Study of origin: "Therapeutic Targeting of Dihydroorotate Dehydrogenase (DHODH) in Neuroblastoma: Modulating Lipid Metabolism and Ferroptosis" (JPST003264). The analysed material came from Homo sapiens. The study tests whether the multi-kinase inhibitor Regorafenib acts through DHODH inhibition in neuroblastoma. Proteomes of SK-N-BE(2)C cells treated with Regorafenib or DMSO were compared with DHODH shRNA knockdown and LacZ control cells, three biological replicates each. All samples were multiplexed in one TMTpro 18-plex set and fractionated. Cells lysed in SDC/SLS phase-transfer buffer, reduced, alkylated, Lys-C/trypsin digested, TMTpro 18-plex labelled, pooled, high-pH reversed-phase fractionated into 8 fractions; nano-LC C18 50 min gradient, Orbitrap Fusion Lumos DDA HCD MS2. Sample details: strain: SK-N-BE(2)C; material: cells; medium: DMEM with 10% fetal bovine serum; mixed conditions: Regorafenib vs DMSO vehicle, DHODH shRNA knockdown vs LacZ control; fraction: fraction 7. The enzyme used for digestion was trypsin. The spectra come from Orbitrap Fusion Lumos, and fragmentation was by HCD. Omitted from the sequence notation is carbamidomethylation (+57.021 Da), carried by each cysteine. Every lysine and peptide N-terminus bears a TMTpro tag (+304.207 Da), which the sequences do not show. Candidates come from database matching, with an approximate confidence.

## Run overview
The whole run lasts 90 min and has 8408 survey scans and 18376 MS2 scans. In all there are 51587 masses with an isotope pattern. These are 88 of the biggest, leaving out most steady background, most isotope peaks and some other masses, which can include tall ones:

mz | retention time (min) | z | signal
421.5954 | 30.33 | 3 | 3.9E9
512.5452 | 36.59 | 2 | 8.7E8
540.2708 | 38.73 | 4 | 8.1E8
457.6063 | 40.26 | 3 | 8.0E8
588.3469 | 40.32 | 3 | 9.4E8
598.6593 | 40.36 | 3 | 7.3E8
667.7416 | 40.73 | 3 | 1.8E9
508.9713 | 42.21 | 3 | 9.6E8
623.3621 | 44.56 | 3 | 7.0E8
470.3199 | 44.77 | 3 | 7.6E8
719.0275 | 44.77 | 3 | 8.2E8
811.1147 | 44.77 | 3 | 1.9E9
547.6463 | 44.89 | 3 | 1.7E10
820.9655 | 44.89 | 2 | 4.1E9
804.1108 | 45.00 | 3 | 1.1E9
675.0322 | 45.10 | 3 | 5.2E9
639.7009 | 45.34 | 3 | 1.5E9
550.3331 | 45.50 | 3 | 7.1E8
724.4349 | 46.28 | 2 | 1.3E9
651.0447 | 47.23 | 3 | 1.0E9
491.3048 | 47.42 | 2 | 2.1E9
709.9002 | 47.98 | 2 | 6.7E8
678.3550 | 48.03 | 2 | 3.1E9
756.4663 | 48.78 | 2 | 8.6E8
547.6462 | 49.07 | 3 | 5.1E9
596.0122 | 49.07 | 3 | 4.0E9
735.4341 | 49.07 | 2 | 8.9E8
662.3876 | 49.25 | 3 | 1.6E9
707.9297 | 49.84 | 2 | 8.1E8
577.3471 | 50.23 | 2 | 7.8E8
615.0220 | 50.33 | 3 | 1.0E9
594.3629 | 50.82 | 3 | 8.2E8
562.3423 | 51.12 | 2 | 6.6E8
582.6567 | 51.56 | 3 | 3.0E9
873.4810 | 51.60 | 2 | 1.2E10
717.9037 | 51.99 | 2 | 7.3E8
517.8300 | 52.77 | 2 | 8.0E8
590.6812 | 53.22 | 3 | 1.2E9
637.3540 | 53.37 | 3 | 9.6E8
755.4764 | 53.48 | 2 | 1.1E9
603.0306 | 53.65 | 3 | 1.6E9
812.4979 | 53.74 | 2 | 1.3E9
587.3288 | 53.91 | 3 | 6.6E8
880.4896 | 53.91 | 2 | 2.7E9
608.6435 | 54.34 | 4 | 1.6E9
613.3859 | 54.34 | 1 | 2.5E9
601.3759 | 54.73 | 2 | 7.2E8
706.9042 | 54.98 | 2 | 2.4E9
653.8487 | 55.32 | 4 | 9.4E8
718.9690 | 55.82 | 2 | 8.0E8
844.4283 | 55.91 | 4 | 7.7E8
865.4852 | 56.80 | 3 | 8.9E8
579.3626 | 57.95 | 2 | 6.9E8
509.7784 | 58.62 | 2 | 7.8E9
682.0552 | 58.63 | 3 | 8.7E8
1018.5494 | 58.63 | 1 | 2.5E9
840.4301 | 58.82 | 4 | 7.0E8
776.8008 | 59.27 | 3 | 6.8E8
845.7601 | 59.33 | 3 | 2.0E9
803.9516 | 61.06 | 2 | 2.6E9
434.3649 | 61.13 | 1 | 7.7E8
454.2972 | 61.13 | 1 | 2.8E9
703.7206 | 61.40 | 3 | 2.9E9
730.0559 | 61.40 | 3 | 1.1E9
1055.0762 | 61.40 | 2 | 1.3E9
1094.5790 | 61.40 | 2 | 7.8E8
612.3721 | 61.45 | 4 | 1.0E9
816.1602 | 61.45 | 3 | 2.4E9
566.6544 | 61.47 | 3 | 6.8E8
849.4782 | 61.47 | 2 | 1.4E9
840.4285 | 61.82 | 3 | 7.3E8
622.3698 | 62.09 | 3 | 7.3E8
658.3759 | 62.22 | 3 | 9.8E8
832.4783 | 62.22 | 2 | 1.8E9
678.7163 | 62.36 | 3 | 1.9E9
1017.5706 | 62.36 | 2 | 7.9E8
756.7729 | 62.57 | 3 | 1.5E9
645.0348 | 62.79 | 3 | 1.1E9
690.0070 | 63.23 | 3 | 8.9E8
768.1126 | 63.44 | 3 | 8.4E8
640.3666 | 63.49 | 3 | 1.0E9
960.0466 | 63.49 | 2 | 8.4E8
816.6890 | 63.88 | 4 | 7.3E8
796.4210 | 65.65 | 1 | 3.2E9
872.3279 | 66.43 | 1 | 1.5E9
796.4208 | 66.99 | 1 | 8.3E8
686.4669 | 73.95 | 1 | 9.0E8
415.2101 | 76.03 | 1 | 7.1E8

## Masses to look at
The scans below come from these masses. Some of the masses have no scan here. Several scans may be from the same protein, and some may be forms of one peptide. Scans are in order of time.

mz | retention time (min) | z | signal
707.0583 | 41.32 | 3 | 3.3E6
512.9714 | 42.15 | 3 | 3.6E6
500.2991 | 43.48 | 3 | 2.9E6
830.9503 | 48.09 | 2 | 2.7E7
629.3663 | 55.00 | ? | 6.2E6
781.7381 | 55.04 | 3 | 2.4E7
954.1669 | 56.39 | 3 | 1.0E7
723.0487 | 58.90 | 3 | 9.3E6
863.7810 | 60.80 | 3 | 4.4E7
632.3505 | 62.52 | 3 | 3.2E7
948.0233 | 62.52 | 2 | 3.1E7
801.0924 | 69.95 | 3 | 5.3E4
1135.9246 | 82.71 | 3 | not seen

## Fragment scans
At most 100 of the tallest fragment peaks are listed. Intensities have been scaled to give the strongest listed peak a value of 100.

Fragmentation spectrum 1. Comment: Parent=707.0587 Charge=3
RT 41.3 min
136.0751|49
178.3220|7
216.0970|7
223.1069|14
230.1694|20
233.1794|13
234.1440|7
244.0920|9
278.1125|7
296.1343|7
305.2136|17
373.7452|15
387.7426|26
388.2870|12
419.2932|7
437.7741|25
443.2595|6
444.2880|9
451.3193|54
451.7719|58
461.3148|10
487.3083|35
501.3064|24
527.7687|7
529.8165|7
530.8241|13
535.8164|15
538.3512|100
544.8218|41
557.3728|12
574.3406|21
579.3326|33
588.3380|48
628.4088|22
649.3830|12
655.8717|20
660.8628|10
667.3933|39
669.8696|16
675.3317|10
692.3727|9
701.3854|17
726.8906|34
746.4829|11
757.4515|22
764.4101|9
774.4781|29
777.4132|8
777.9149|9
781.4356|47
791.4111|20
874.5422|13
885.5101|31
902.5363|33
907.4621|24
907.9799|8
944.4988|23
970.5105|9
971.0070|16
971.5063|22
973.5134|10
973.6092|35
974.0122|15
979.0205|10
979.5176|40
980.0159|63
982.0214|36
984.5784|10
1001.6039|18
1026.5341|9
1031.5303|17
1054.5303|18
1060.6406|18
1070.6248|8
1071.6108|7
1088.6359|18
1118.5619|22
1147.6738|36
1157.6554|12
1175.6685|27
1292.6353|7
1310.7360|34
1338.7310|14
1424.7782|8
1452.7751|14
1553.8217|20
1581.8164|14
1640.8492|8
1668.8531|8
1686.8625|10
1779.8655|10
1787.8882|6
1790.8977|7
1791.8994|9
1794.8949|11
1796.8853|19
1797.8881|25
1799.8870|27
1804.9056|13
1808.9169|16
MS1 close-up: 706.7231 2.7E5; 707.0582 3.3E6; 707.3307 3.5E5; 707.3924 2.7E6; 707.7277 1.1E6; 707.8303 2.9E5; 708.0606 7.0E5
Fragment matches: 451.3193: y1 +K | 538.3512: y2 +S | 667.3933: y3 +E | 781.4356: y4 +N | 944.4988: y5 +Y | 1031.5303: y6 +S | 1118.5619: y7 +S | 461.3148: b1 +R | 774.4781: b4 +LAE | 387.7426: b4++ | 902.5363: b5 +Q | 451.7719: b5++ | 1001.6039: b6 +V | 501.3064: b6++ | 1088.6359: b7 +S | 544.8218: b7++ | 1175.6685: b8 +S | 588.3380: b8++ | 1338.7310: b9 +Y | 669.8696: b9++ | 1452.7751: b10 +N | 726.8906: b10++ | 1581.8164: b11 +E | 791.4111: b11++ | 1668.8531: b12 +S | 649.3830: y3-H2O | 764.4101: y4-NH3 | 1640.8492: y12-H2O | 557.3728: b2-NH3 | 628.4088: b3-NH3 | 757.4515: b4-NH3 | 885.5101: b5-NH3 | 443.2595: b5-NH3++ | 984.5784: b6-NH3 | 1070.6248: b7-H2O | 1071.6108: b7-NH3 | 535.8164: b7-H2O++ | 1157.6554: b8-H2O | 579.3326: b8-H2O++ | 660.8628: b9-H2O++ | 746.4829: a4 | 874.5422: a5 | 973.6092: a6 | 1060.6406: a7 | 1147.6738: a8 | 1310.7360: a9 | 1424.7782: a10 | 1553.8217: a11 | 701.3854: parent-NH3+++ | 216.0970: internal NE-CO | 244.0920: internal NE | 278.1125: internal YN | 136.0751: imm(Y) | 305.2136: intact tag
Likeliest peptide: RLAEQVSSYNESK
Conf.: 0.99
Protein: GPALPP motifs-containing protein 1 (GPALPP1, Q8IXQ4)

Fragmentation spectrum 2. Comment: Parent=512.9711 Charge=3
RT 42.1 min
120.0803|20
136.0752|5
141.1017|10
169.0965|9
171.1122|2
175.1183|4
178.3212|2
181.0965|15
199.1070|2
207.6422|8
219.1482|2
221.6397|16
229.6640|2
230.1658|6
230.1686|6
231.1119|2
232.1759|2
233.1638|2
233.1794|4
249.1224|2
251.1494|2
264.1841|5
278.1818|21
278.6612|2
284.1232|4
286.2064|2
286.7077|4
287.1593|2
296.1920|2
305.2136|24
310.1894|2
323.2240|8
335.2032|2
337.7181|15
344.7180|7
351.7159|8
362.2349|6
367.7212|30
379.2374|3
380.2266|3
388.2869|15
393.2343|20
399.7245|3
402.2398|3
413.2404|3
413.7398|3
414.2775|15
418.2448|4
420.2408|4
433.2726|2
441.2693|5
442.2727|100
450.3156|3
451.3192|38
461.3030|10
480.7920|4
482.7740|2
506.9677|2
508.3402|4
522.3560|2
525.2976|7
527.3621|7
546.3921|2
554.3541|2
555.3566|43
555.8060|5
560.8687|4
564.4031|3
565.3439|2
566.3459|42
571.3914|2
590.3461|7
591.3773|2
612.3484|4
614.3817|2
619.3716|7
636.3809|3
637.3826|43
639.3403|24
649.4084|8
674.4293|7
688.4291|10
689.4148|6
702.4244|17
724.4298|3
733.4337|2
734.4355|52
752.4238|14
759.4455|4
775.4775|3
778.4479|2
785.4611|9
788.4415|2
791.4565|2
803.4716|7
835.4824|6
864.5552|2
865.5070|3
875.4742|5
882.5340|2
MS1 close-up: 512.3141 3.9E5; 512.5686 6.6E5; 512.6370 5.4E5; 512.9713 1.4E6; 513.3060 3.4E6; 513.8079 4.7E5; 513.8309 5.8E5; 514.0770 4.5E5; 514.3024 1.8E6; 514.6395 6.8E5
Fragment matches: 451.3192: y1 +K | 566.3459: y2 +D | 637.3826: y3 +A | 734.4355: y4 +P | 367.7212: y4++ | 835.4824: y5 +T | 418.2448: y5++ | 442.2727: b1 +H | 221.6397: b1++ | 555.3566: b2 +L | 278.1818: b2++ | 702.4244: b3 +F | 351.7159: b3++ | 803.4716: b4 +T | 402.2398: b4++ | 619.3716: y3-H2O | 310.1894: y3-H2O++ | 482.7740: y6-H2O++ | 785.4611: b4-H2O | 393.2343: b4-H2O++ | 414.2775: a1 | 527.3621: a2 | 674.4293: a3 | 775.4775: a4 | 506.9677: parent-H2O+++ | 141.1017: internal PA-CO | 169.0965: internal PA | 171.1122: internal TP-CO | 181.0965: internal TP-H2O | 199.1070: internal TP | 231.1119: internal FT-H2O | 249.1224: internal FT | 284.1232: internal PAD | 120.0803: imm(F) | 305.2136: intact tag
Likeliest peptide: HLFTPADK
Conf.: 0.99
Protein: Exosome complex exonuclease RRP44 (DIS3, Q9Y2L1)

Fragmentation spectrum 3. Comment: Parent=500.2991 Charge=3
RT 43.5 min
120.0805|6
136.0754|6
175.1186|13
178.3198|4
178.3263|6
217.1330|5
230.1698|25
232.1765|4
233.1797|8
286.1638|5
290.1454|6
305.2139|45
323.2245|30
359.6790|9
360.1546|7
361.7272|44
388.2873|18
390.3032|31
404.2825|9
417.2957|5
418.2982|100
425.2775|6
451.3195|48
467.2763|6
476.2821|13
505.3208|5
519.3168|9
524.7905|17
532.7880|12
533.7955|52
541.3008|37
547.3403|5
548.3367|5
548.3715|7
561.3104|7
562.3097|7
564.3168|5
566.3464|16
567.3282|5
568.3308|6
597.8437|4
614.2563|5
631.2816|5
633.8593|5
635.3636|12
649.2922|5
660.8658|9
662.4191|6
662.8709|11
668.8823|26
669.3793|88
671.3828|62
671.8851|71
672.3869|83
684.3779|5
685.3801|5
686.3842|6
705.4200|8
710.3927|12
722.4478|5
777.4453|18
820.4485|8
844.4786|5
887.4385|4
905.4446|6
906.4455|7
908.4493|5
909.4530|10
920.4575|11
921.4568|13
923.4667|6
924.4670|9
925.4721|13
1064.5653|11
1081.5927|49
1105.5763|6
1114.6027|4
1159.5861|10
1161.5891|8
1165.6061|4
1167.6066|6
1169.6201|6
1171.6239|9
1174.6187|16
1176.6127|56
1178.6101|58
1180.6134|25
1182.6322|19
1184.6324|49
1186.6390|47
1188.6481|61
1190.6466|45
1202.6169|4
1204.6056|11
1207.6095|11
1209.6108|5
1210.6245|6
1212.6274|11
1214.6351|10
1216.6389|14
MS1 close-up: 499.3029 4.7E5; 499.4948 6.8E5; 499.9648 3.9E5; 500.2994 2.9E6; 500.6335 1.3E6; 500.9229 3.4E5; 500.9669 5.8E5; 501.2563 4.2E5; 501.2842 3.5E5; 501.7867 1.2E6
Fragment matches: 451.3195: y1 +K | 566.3464: y2 +D | 722.4478: y3 +R | 361.7272: y3++ | 1081.5927: y6 +PFD | 541.3008: y6++ | 418.2982: b1 +I | 662.4191: b3 +PF | 777.4453: b4 +D | 467.2763: b5++ +R | 524.7905: b6++ +D | 548.3367: y2-H2O | 705.4200: y3-NH3 | 820.4485: y4-NH3 | 1064.5653: y6-NH3 | 532.7880: y6-NH3++ | 390.3032: a1 | 360.1546: internal PFD | 631.2816: internal PFDRD | 120.0805: imm(F) | 305.2139: intact tag
Likeliest peptide: IPFDRDK
Conf.: 0.90
Protein: GPALPP motifs-containing protein 1 (GPALPP1, Q8IXQ4)

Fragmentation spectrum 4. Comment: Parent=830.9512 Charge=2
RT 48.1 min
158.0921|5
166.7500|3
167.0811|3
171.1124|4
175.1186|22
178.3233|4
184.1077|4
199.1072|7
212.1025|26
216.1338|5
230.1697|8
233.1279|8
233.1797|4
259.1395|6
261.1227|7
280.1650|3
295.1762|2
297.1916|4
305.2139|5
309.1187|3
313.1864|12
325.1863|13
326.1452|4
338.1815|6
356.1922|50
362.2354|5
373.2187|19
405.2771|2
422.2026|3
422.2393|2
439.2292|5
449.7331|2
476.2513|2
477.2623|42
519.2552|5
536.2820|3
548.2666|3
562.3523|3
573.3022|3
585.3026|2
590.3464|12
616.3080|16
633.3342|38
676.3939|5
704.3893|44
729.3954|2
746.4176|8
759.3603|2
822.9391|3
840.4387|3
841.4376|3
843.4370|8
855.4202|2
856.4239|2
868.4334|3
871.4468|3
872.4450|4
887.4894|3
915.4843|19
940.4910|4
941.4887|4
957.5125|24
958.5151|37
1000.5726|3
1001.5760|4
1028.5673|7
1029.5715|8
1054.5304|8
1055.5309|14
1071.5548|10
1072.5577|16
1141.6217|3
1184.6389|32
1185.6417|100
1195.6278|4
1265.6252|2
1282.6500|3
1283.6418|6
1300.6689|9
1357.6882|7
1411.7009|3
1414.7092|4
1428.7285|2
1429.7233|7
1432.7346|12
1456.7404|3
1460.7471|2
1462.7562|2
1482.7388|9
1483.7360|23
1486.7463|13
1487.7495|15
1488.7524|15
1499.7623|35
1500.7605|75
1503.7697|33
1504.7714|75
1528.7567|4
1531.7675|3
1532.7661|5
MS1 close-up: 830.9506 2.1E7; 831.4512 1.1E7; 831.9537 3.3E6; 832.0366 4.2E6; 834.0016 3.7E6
Fragment matches: 175.1186: y1 +R | 373.2187: y3 +PT | 536.2820: y4 +Y | 633.3342: y5 +P | 746.4176: y6 +I | 957.5125: y8 +PN | 1071.5548: y9 +N | 1184.6389: y10 +I | 362.2354: b1 +G | 477.2623: b2 +D | 590.3464: b3 +I | 704.3893: b4 +N | 915.4843: b6 +PN | 1028.5673: b7 +I | 158.0921: y1-NH3 | 259.1395: y2-NH3 | 356.1922: y3-NH3 | 519.2552: y4-NH3 | 616.3080: y5-NH3 | 729.3954: y6-NH3 | 843.4370: y7-NH3 | 940.4910: y8-NH3 | 1054.5304: y9-NH3 | 1282.6500: y11-NH3 | 562.3523: a3 | 676.3939: a4 | 887.4894: a6 | 1000.5726: a7 | 325.1863: internal INP | 326.1452: internal NPN | 422.2393: internal PNIP | 439.2292: internal INPN | 585.3026: internal PNIPY | 305.2139: intact tag | 941.4887: y8-NH3 13C | 1029.5715: b7 13C
Likeliest peptide: GDINPNIPYPTR
Conf.: 0.99
Protein: Carnitine O-palmitoyltransferase 1, liver isoform (CPT1A, P50416)

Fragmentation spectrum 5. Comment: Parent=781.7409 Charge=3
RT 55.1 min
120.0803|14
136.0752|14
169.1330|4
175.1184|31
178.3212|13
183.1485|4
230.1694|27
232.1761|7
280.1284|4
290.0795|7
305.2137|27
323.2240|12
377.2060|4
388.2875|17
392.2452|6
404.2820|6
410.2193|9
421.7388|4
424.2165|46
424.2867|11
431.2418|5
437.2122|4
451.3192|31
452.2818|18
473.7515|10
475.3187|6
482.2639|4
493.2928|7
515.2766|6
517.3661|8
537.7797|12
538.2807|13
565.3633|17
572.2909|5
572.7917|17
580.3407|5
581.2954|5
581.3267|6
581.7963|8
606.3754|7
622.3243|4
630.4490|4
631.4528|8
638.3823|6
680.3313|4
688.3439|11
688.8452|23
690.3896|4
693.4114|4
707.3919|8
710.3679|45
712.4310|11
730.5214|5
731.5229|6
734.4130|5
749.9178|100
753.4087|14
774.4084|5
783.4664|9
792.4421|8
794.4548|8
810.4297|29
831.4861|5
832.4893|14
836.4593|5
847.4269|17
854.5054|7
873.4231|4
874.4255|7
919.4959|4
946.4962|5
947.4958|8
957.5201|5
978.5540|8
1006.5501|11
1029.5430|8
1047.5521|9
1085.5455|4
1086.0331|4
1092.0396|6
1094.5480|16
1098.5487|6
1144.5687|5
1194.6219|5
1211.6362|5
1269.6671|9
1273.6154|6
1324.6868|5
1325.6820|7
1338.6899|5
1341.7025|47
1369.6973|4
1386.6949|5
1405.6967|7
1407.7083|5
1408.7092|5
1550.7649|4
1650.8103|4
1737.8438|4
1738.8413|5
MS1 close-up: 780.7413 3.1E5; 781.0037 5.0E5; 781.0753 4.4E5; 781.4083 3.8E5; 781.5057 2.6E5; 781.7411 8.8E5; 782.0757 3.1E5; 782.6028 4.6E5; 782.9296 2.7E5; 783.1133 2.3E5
Fragment matches: 175.1184: y1 +R | 437.2122: y3 +FD | 1029.5430: y5 +CK | 515.2766: y5++ | 1144.5687: y6 +D | 572.7917: y6++ | 1273.6154: y7 +E | 1386.6949: y8 +L | 1650.8103: y10 +TY | 1737.8438: y11 +S | 392.2452: b1 +S | 493.2928: b2 +T | 606.3754: b3 +L | 693.4114: b4 +S | 794.4548: b5 +T | 957.5201: b6 +Y | 120.0803: imm(F) | 136.0752: imm(Y) | 305.2137: intact tag | 1738.8413: y11 13C
Likeliest peptide: STLSTYLEDCKFDR
Conf.: 0.90
Protein: COMM domain-containing protein 3 (COMMD3, Q9UBI1)

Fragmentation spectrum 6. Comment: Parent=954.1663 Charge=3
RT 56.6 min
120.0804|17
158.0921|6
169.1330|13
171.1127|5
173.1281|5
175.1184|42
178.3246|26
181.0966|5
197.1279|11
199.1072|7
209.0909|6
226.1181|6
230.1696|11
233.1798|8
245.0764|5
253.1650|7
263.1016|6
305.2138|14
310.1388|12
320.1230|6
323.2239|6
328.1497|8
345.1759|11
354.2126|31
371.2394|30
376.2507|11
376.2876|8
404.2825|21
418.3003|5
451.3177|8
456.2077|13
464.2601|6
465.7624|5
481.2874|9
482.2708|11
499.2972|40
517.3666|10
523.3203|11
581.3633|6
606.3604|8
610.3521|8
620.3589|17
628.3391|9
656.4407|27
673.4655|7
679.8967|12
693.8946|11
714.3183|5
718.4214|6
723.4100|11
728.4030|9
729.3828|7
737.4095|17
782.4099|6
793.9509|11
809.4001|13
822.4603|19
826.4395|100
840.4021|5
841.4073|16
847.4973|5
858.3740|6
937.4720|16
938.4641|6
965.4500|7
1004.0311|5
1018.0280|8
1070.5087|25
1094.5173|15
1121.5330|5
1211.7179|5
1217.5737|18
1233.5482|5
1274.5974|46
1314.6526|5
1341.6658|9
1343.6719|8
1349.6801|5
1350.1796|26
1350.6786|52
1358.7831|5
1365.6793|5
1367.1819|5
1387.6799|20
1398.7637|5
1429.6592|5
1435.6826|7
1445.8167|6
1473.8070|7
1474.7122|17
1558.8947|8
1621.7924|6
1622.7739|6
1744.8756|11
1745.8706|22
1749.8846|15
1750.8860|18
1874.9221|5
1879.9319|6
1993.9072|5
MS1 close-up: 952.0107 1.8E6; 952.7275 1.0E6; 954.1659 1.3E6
Fragment matches: 175.1184: y1 +R | 371.2394: y3 +PV | 499.2972: y4 +Q | 628.3391: y5 +E | 729.3828: y6 +T | 826.4395: y7 +P | 1070.5087: y9 +DE | 1217.5737: y10 +F | 1274.5974: y11 +G | 1387.6799: y12 +L | 1474.7122: y13 +S | 1621.7924: y14 +F | 1993.9072: y19 | 1094.5173: y21++ +PP | 404.2825: b1 +V | 517.3666: b2 +L | 673.4655: b3 +R | 620.3589: b10++ | 693.8946: b11++ +F | 1473.8070: b12 +S | 737.4095: b12++ | 793.9509: b13++ +L | 822.4603: b14++ +G | 1018.0280: b17++ +FDE | 158.0921: y1-NH3 | 354.2126: y3-NH3 | 481.2874: y4-H2O | 482.2708: y4-NH3 | 937.4720: y8-H2O | 656.4407: b3-NH3 | 728.4030: b12-H2O++ | 376.2876: a1 | 1445.8167: a12 | 169.1330: internal PV-CO | 171.1127: internal LG | 181.0966: internal PT-H2O | 197.1279: internal PV | 199.1072: internal PT | 226.1181: internal QP | 245.0764: internal DE | 263.1016: internal FD | 310.1388: internal EPT-H2O | 320.1230: internal GFD | 328.1497: internal EPT | 456.2077: internal PTEQ | 120.0804: imm(F) | 305.2138: intact tag
Likeliest peptide: VLRPPGGGSNFSLGFDEPTEQPVR
Conf.: 0.99
Protein: Jupiter microtubule associated homolog 1 (JPT1, Q9UK76)

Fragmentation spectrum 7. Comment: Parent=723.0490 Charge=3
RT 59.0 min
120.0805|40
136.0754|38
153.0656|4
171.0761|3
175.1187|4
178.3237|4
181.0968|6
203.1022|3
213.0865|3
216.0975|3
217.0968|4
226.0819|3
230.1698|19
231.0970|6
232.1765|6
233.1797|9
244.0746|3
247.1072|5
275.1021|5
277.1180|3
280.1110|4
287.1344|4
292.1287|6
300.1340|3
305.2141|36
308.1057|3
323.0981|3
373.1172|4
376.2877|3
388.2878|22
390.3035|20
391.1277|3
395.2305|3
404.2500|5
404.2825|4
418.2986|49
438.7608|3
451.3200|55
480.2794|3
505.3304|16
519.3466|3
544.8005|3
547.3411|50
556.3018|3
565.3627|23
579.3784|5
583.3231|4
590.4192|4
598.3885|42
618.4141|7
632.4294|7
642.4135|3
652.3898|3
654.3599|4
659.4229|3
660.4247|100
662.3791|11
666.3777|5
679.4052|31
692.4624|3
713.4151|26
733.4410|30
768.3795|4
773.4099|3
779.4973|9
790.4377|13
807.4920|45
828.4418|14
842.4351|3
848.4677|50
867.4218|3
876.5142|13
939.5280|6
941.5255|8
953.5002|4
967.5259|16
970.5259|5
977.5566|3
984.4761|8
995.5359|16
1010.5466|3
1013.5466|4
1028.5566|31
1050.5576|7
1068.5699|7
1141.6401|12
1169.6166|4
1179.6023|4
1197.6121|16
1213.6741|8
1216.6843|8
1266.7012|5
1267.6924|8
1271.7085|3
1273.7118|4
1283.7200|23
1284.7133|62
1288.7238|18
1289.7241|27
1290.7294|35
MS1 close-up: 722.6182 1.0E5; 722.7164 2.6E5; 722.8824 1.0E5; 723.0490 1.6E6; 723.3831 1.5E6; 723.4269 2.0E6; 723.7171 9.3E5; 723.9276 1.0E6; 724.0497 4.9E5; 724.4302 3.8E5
Fragment matches: 451.3200: y1 +K | 565.3627: y2 +N | 679.4052: y3 +N | 970.5259: y5 +YQ | 418.2986: b1 +I | 547.3411: b2 +E | 660.4247: b3 +L | 807.4920: b4 +F | 967.5259: b5 +C | 1068.5699: b6 +T | 1197.6121: b7 +E | 662.3791: y3-NH3 | 790.4377: y4-NH3 | 953.5002: y5-NH3 | 642.4135: b3-H2O | 1050.5576: b6-H2O | 1179.6023: b7-H2O | 390.3035: a1 | 519.3466: a2 | 632.4294: a3 | 779.4973: a4 | 939.5280: a5 | 1169.6166: a7 | 203.1022: internal TE-CO | 213.0865: internal TE-H2O | 231.0970: internal TE | 280.1110: internal FC-CO | 292.1287: internal YQ | 308.1057: internal FC | 373.1172: internal CTE-H2O | 391.1277: internal CTE | 120.0805: imm(F) | 136.0754: imm(Y) | 305.2141: intact tag
Likeliest peptide: IELFCTEYQNNK
Conf.: 0.99
Protein: COMM domain-containing protein 3 (COMMD3, Q9UBI1)

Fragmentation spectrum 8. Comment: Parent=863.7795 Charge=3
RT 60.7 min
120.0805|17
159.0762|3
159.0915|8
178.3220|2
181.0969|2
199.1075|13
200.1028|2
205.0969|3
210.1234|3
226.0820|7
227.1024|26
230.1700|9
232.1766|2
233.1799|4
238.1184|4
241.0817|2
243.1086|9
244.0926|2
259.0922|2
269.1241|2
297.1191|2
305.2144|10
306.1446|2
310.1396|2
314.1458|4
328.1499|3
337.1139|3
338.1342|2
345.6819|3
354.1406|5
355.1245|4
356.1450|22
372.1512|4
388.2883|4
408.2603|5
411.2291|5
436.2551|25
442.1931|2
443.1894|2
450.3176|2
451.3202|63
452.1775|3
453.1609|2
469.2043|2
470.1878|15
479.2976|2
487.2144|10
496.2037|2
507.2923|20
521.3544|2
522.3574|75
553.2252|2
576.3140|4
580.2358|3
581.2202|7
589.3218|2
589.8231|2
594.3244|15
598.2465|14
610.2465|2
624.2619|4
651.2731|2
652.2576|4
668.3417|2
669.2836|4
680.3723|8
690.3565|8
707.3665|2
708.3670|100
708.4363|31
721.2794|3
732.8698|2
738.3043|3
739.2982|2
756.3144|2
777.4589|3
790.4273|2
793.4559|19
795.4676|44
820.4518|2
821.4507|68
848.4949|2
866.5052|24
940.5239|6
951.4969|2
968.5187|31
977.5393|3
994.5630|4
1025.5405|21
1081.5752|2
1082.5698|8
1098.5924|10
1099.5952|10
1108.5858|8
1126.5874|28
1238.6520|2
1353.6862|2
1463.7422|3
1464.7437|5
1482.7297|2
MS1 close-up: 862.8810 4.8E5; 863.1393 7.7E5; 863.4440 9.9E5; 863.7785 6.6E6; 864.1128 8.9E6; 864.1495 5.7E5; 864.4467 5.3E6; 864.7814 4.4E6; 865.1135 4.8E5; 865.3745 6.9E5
Fragment matches: 451.3202: y1 +K | 522.3574: y2 +A | 708.4363: y3 +W | 795.4676: y4 +S | 866.5052: y5 +A | 994.5630: y6 +Q | 1463.7422: y10 | 436.2551: b1 +M | 507.2923: b2 +A | 594.3244: b3 +S | 708.3670: b4 +N | 821.4507: b5 +I | 968.5187: b6 +F | 1025.5405: b7 +G | 1126.5874: b8 +T | 777.4589: y4-H2O | 848.4949: y5-H2O | 977.5393: y6-NH3 | 576.3140: b3-H2O | 690.3565: b4-H2O | 951.4969: b6-NH3 | 408.2603: a1 | 479.2976: a2 | 680.3723: a4 | 793.4559: a5 | 940.5239: a6 | 1098.5924: a8 | 159.0762: internal AS | 181.0969: internal TP-H2O | 199.1075: internal TP | 200.1028: internal QA | 205.0969: internal FG | 226.0820: internal EN-H2O | 227.1024: internal PE | 241.0817: internal EE-H2O | 243.1086: internal NQ | 244.0926: internal EN | 259.0922: internal EE | 306.1446: internal FGT | 310.1396: internal TPE-H2O | 314.1458: internal NQA | 328.1499: internal TPE | 338.1342: internal PEE-H2O | 354.1406: internal ENQ-H2O | 356.1450: internal PEE | 372.1512: internal ENQ | 443.1894: internal ENQA | 470.1878: internal PEEN | 598.2465: internal PEENQ | 669.2836: internal PEENQA | 120.0805: imm(F) | 159.0915: imm(W) | 305.2144: intact tag | 1099.5952: a8 13C | 1464.7437: y10 13C
Likeliest peptide: MASNIFGTPEENQASWAK
Conf.: 0.99
Protein: Jupiter microtubule associated homolog 1 (JPT1, Q9UK76)

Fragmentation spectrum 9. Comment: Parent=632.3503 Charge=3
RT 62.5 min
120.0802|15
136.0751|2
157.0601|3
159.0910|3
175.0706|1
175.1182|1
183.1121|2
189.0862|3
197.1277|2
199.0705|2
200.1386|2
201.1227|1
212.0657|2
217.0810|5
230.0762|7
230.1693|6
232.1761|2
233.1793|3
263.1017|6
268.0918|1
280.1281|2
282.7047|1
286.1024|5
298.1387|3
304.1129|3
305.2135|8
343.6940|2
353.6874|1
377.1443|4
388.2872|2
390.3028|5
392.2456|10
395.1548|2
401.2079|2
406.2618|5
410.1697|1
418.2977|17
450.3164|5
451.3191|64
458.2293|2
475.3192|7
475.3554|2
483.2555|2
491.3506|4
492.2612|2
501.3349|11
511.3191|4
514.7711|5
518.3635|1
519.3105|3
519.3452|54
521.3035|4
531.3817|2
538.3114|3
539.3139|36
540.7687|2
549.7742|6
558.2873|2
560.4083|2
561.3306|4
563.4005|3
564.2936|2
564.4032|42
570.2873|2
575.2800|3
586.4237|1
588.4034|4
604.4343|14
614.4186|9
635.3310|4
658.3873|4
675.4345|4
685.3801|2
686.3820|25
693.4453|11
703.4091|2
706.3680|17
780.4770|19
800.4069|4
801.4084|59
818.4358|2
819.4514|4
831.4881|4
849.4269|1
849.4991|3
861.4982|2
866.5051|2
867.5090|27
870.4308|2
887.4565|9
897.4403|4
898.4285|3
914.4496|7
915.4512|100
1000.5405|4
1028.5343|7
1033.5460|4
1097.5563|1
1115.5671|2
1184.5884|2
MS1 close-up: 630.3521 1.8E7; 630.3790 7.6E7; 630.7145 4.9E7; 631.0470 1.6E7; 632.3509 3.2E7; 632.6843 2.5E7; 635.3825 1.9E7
Fragment matches: 451.3191: y1 +K | 564.4032: y2 +L | 282.7047: y2++ | 693.4453: y3 +E | 780.4770: y4 +S | 867.5090: y5 +S | 392.2456: b1 +S | 539.3139: b2 +F | 686.3820: b3 +F | 801.4084: b4 +D | 915.4512: b5 +N | 1028.5343: b6 +I | 1115.5671: b7 +S | 675.4345: y3-H2O | 849.4991: y5-H2O | 521.3035: b2-H2O | 897.4403: b5-H2O | 898.4285: b5-NH3 | 1097.5563: b7-H2O | 1184.5884: b8-H2O | 511.3191: a2 | 658.3873: a3 | 887.4565: a5 | 1000.5405: a6 | 157.0601: internal SS-H2O | 175.0706: internal SS | 183.1121: internal IS-H2O | 189.0862: internal SE-CO | 199.0705: internal SE-H2O | 201.1227: internal IS | 217.0810: internal SE | 230.0762: internal DN | 263.1017: internal FD | 286.1024: internal SSE-H2O | 304.1129: internal SSE | 377.1443: internal FDN | 410.1697: internal FFD | 120.0802: imm(F) | 305.2135: intact tag
Likeliest peptide: SFFDNISSELK
Conf.: 0.99
Protein: Protein LSM14 homolog B (LSM14B, Q9BX40)

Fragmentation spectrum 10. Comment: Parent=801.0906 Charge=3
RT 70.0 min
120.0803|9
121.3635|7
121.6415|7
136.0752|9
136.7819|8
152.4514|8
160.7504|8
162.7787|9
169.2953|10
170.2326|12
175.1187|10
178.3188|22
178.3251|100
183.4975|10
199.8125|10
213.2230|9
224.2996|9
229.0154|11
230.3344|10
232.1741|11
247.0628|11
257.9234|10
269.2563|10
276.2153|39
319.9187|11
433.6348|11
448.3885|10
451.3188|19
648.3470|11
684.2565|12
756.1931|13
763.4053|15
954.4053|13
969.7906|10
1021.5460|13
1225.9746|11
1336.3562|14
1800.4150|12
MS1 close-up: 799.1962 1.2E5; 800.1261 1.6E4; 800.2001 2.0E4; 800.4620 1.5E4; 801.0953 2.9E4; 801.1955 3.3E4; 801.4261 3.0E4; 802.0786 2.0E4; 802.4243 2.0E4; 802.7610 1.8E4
Fragment matches: no assignments
Likeliest peptide: not identified

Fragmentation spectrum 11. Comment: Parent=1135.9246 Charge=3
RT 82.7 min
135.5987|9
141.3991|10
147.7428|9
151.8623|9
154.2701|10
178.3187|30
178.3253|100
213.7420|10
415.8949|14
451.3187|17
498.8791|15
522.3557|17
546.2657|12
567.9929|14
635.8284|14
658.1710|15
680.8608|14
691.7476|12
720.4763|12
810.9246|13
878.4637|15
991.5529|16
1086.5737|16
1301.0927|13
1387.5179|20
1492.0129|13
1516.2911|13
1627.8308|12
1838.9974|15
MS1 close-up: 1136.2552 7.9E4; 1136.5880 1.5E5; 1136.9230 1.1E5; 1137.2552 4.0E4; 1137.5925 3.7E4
Fragment matches: no assignments
Likeliest peptide: unassigned

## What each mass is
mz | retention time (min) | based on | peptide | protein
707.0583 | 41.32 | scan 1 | RLAEQVSSYNESK | GPALPP1
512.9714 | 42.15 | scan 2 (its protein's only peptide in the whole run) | HLFTPADK | DIS3 (rests on one peptide)
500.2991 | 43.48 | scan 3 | IPFDRDK | GPALPP1
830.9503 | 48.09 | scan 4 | GDINPNIPYPTR | CPT1A
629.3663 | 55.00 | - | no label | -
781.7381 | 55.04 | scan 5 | STLSTYLEDCKFDR | COMMD3
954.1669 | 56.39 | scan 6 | VLRPPGGGSNFSLGFDEPTEQPVR | JPT1
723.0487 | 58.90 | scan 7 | IELFCTEYQNNK | COMMD3
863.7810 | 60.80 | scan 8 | MASNIFGTPEENQASWAK | JPT1
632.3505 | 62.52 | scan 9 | SFFDNISSELK | LSM14B
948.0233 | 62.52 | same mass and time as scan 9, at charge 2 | SFFDNISSELK | LSM14B
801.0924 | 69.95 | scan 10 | no label | -
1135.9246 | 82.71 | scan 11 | no label | -

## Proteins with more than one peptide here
- Scans 1 and 3: 2 peptides of GPALPP motifs-containing protein 1 (GPALPP1, Q8IXQ4). These scans cover residues 259-271 and 299-305 of its 340 residues.
- Scans 5 and 7: 2 peptides of COMM domain-containing protein 3 (COMMD3, Q9UBI1). These scans cover residues 81-94 and 97-108 of its 195 residues.
- Scans 6 and 8: 2 peptides of Jupiter microtubule associated homolog 1 (JPT1, Q9UK76). These scans cover residues 20-43 and 47-64 of its 154 residues.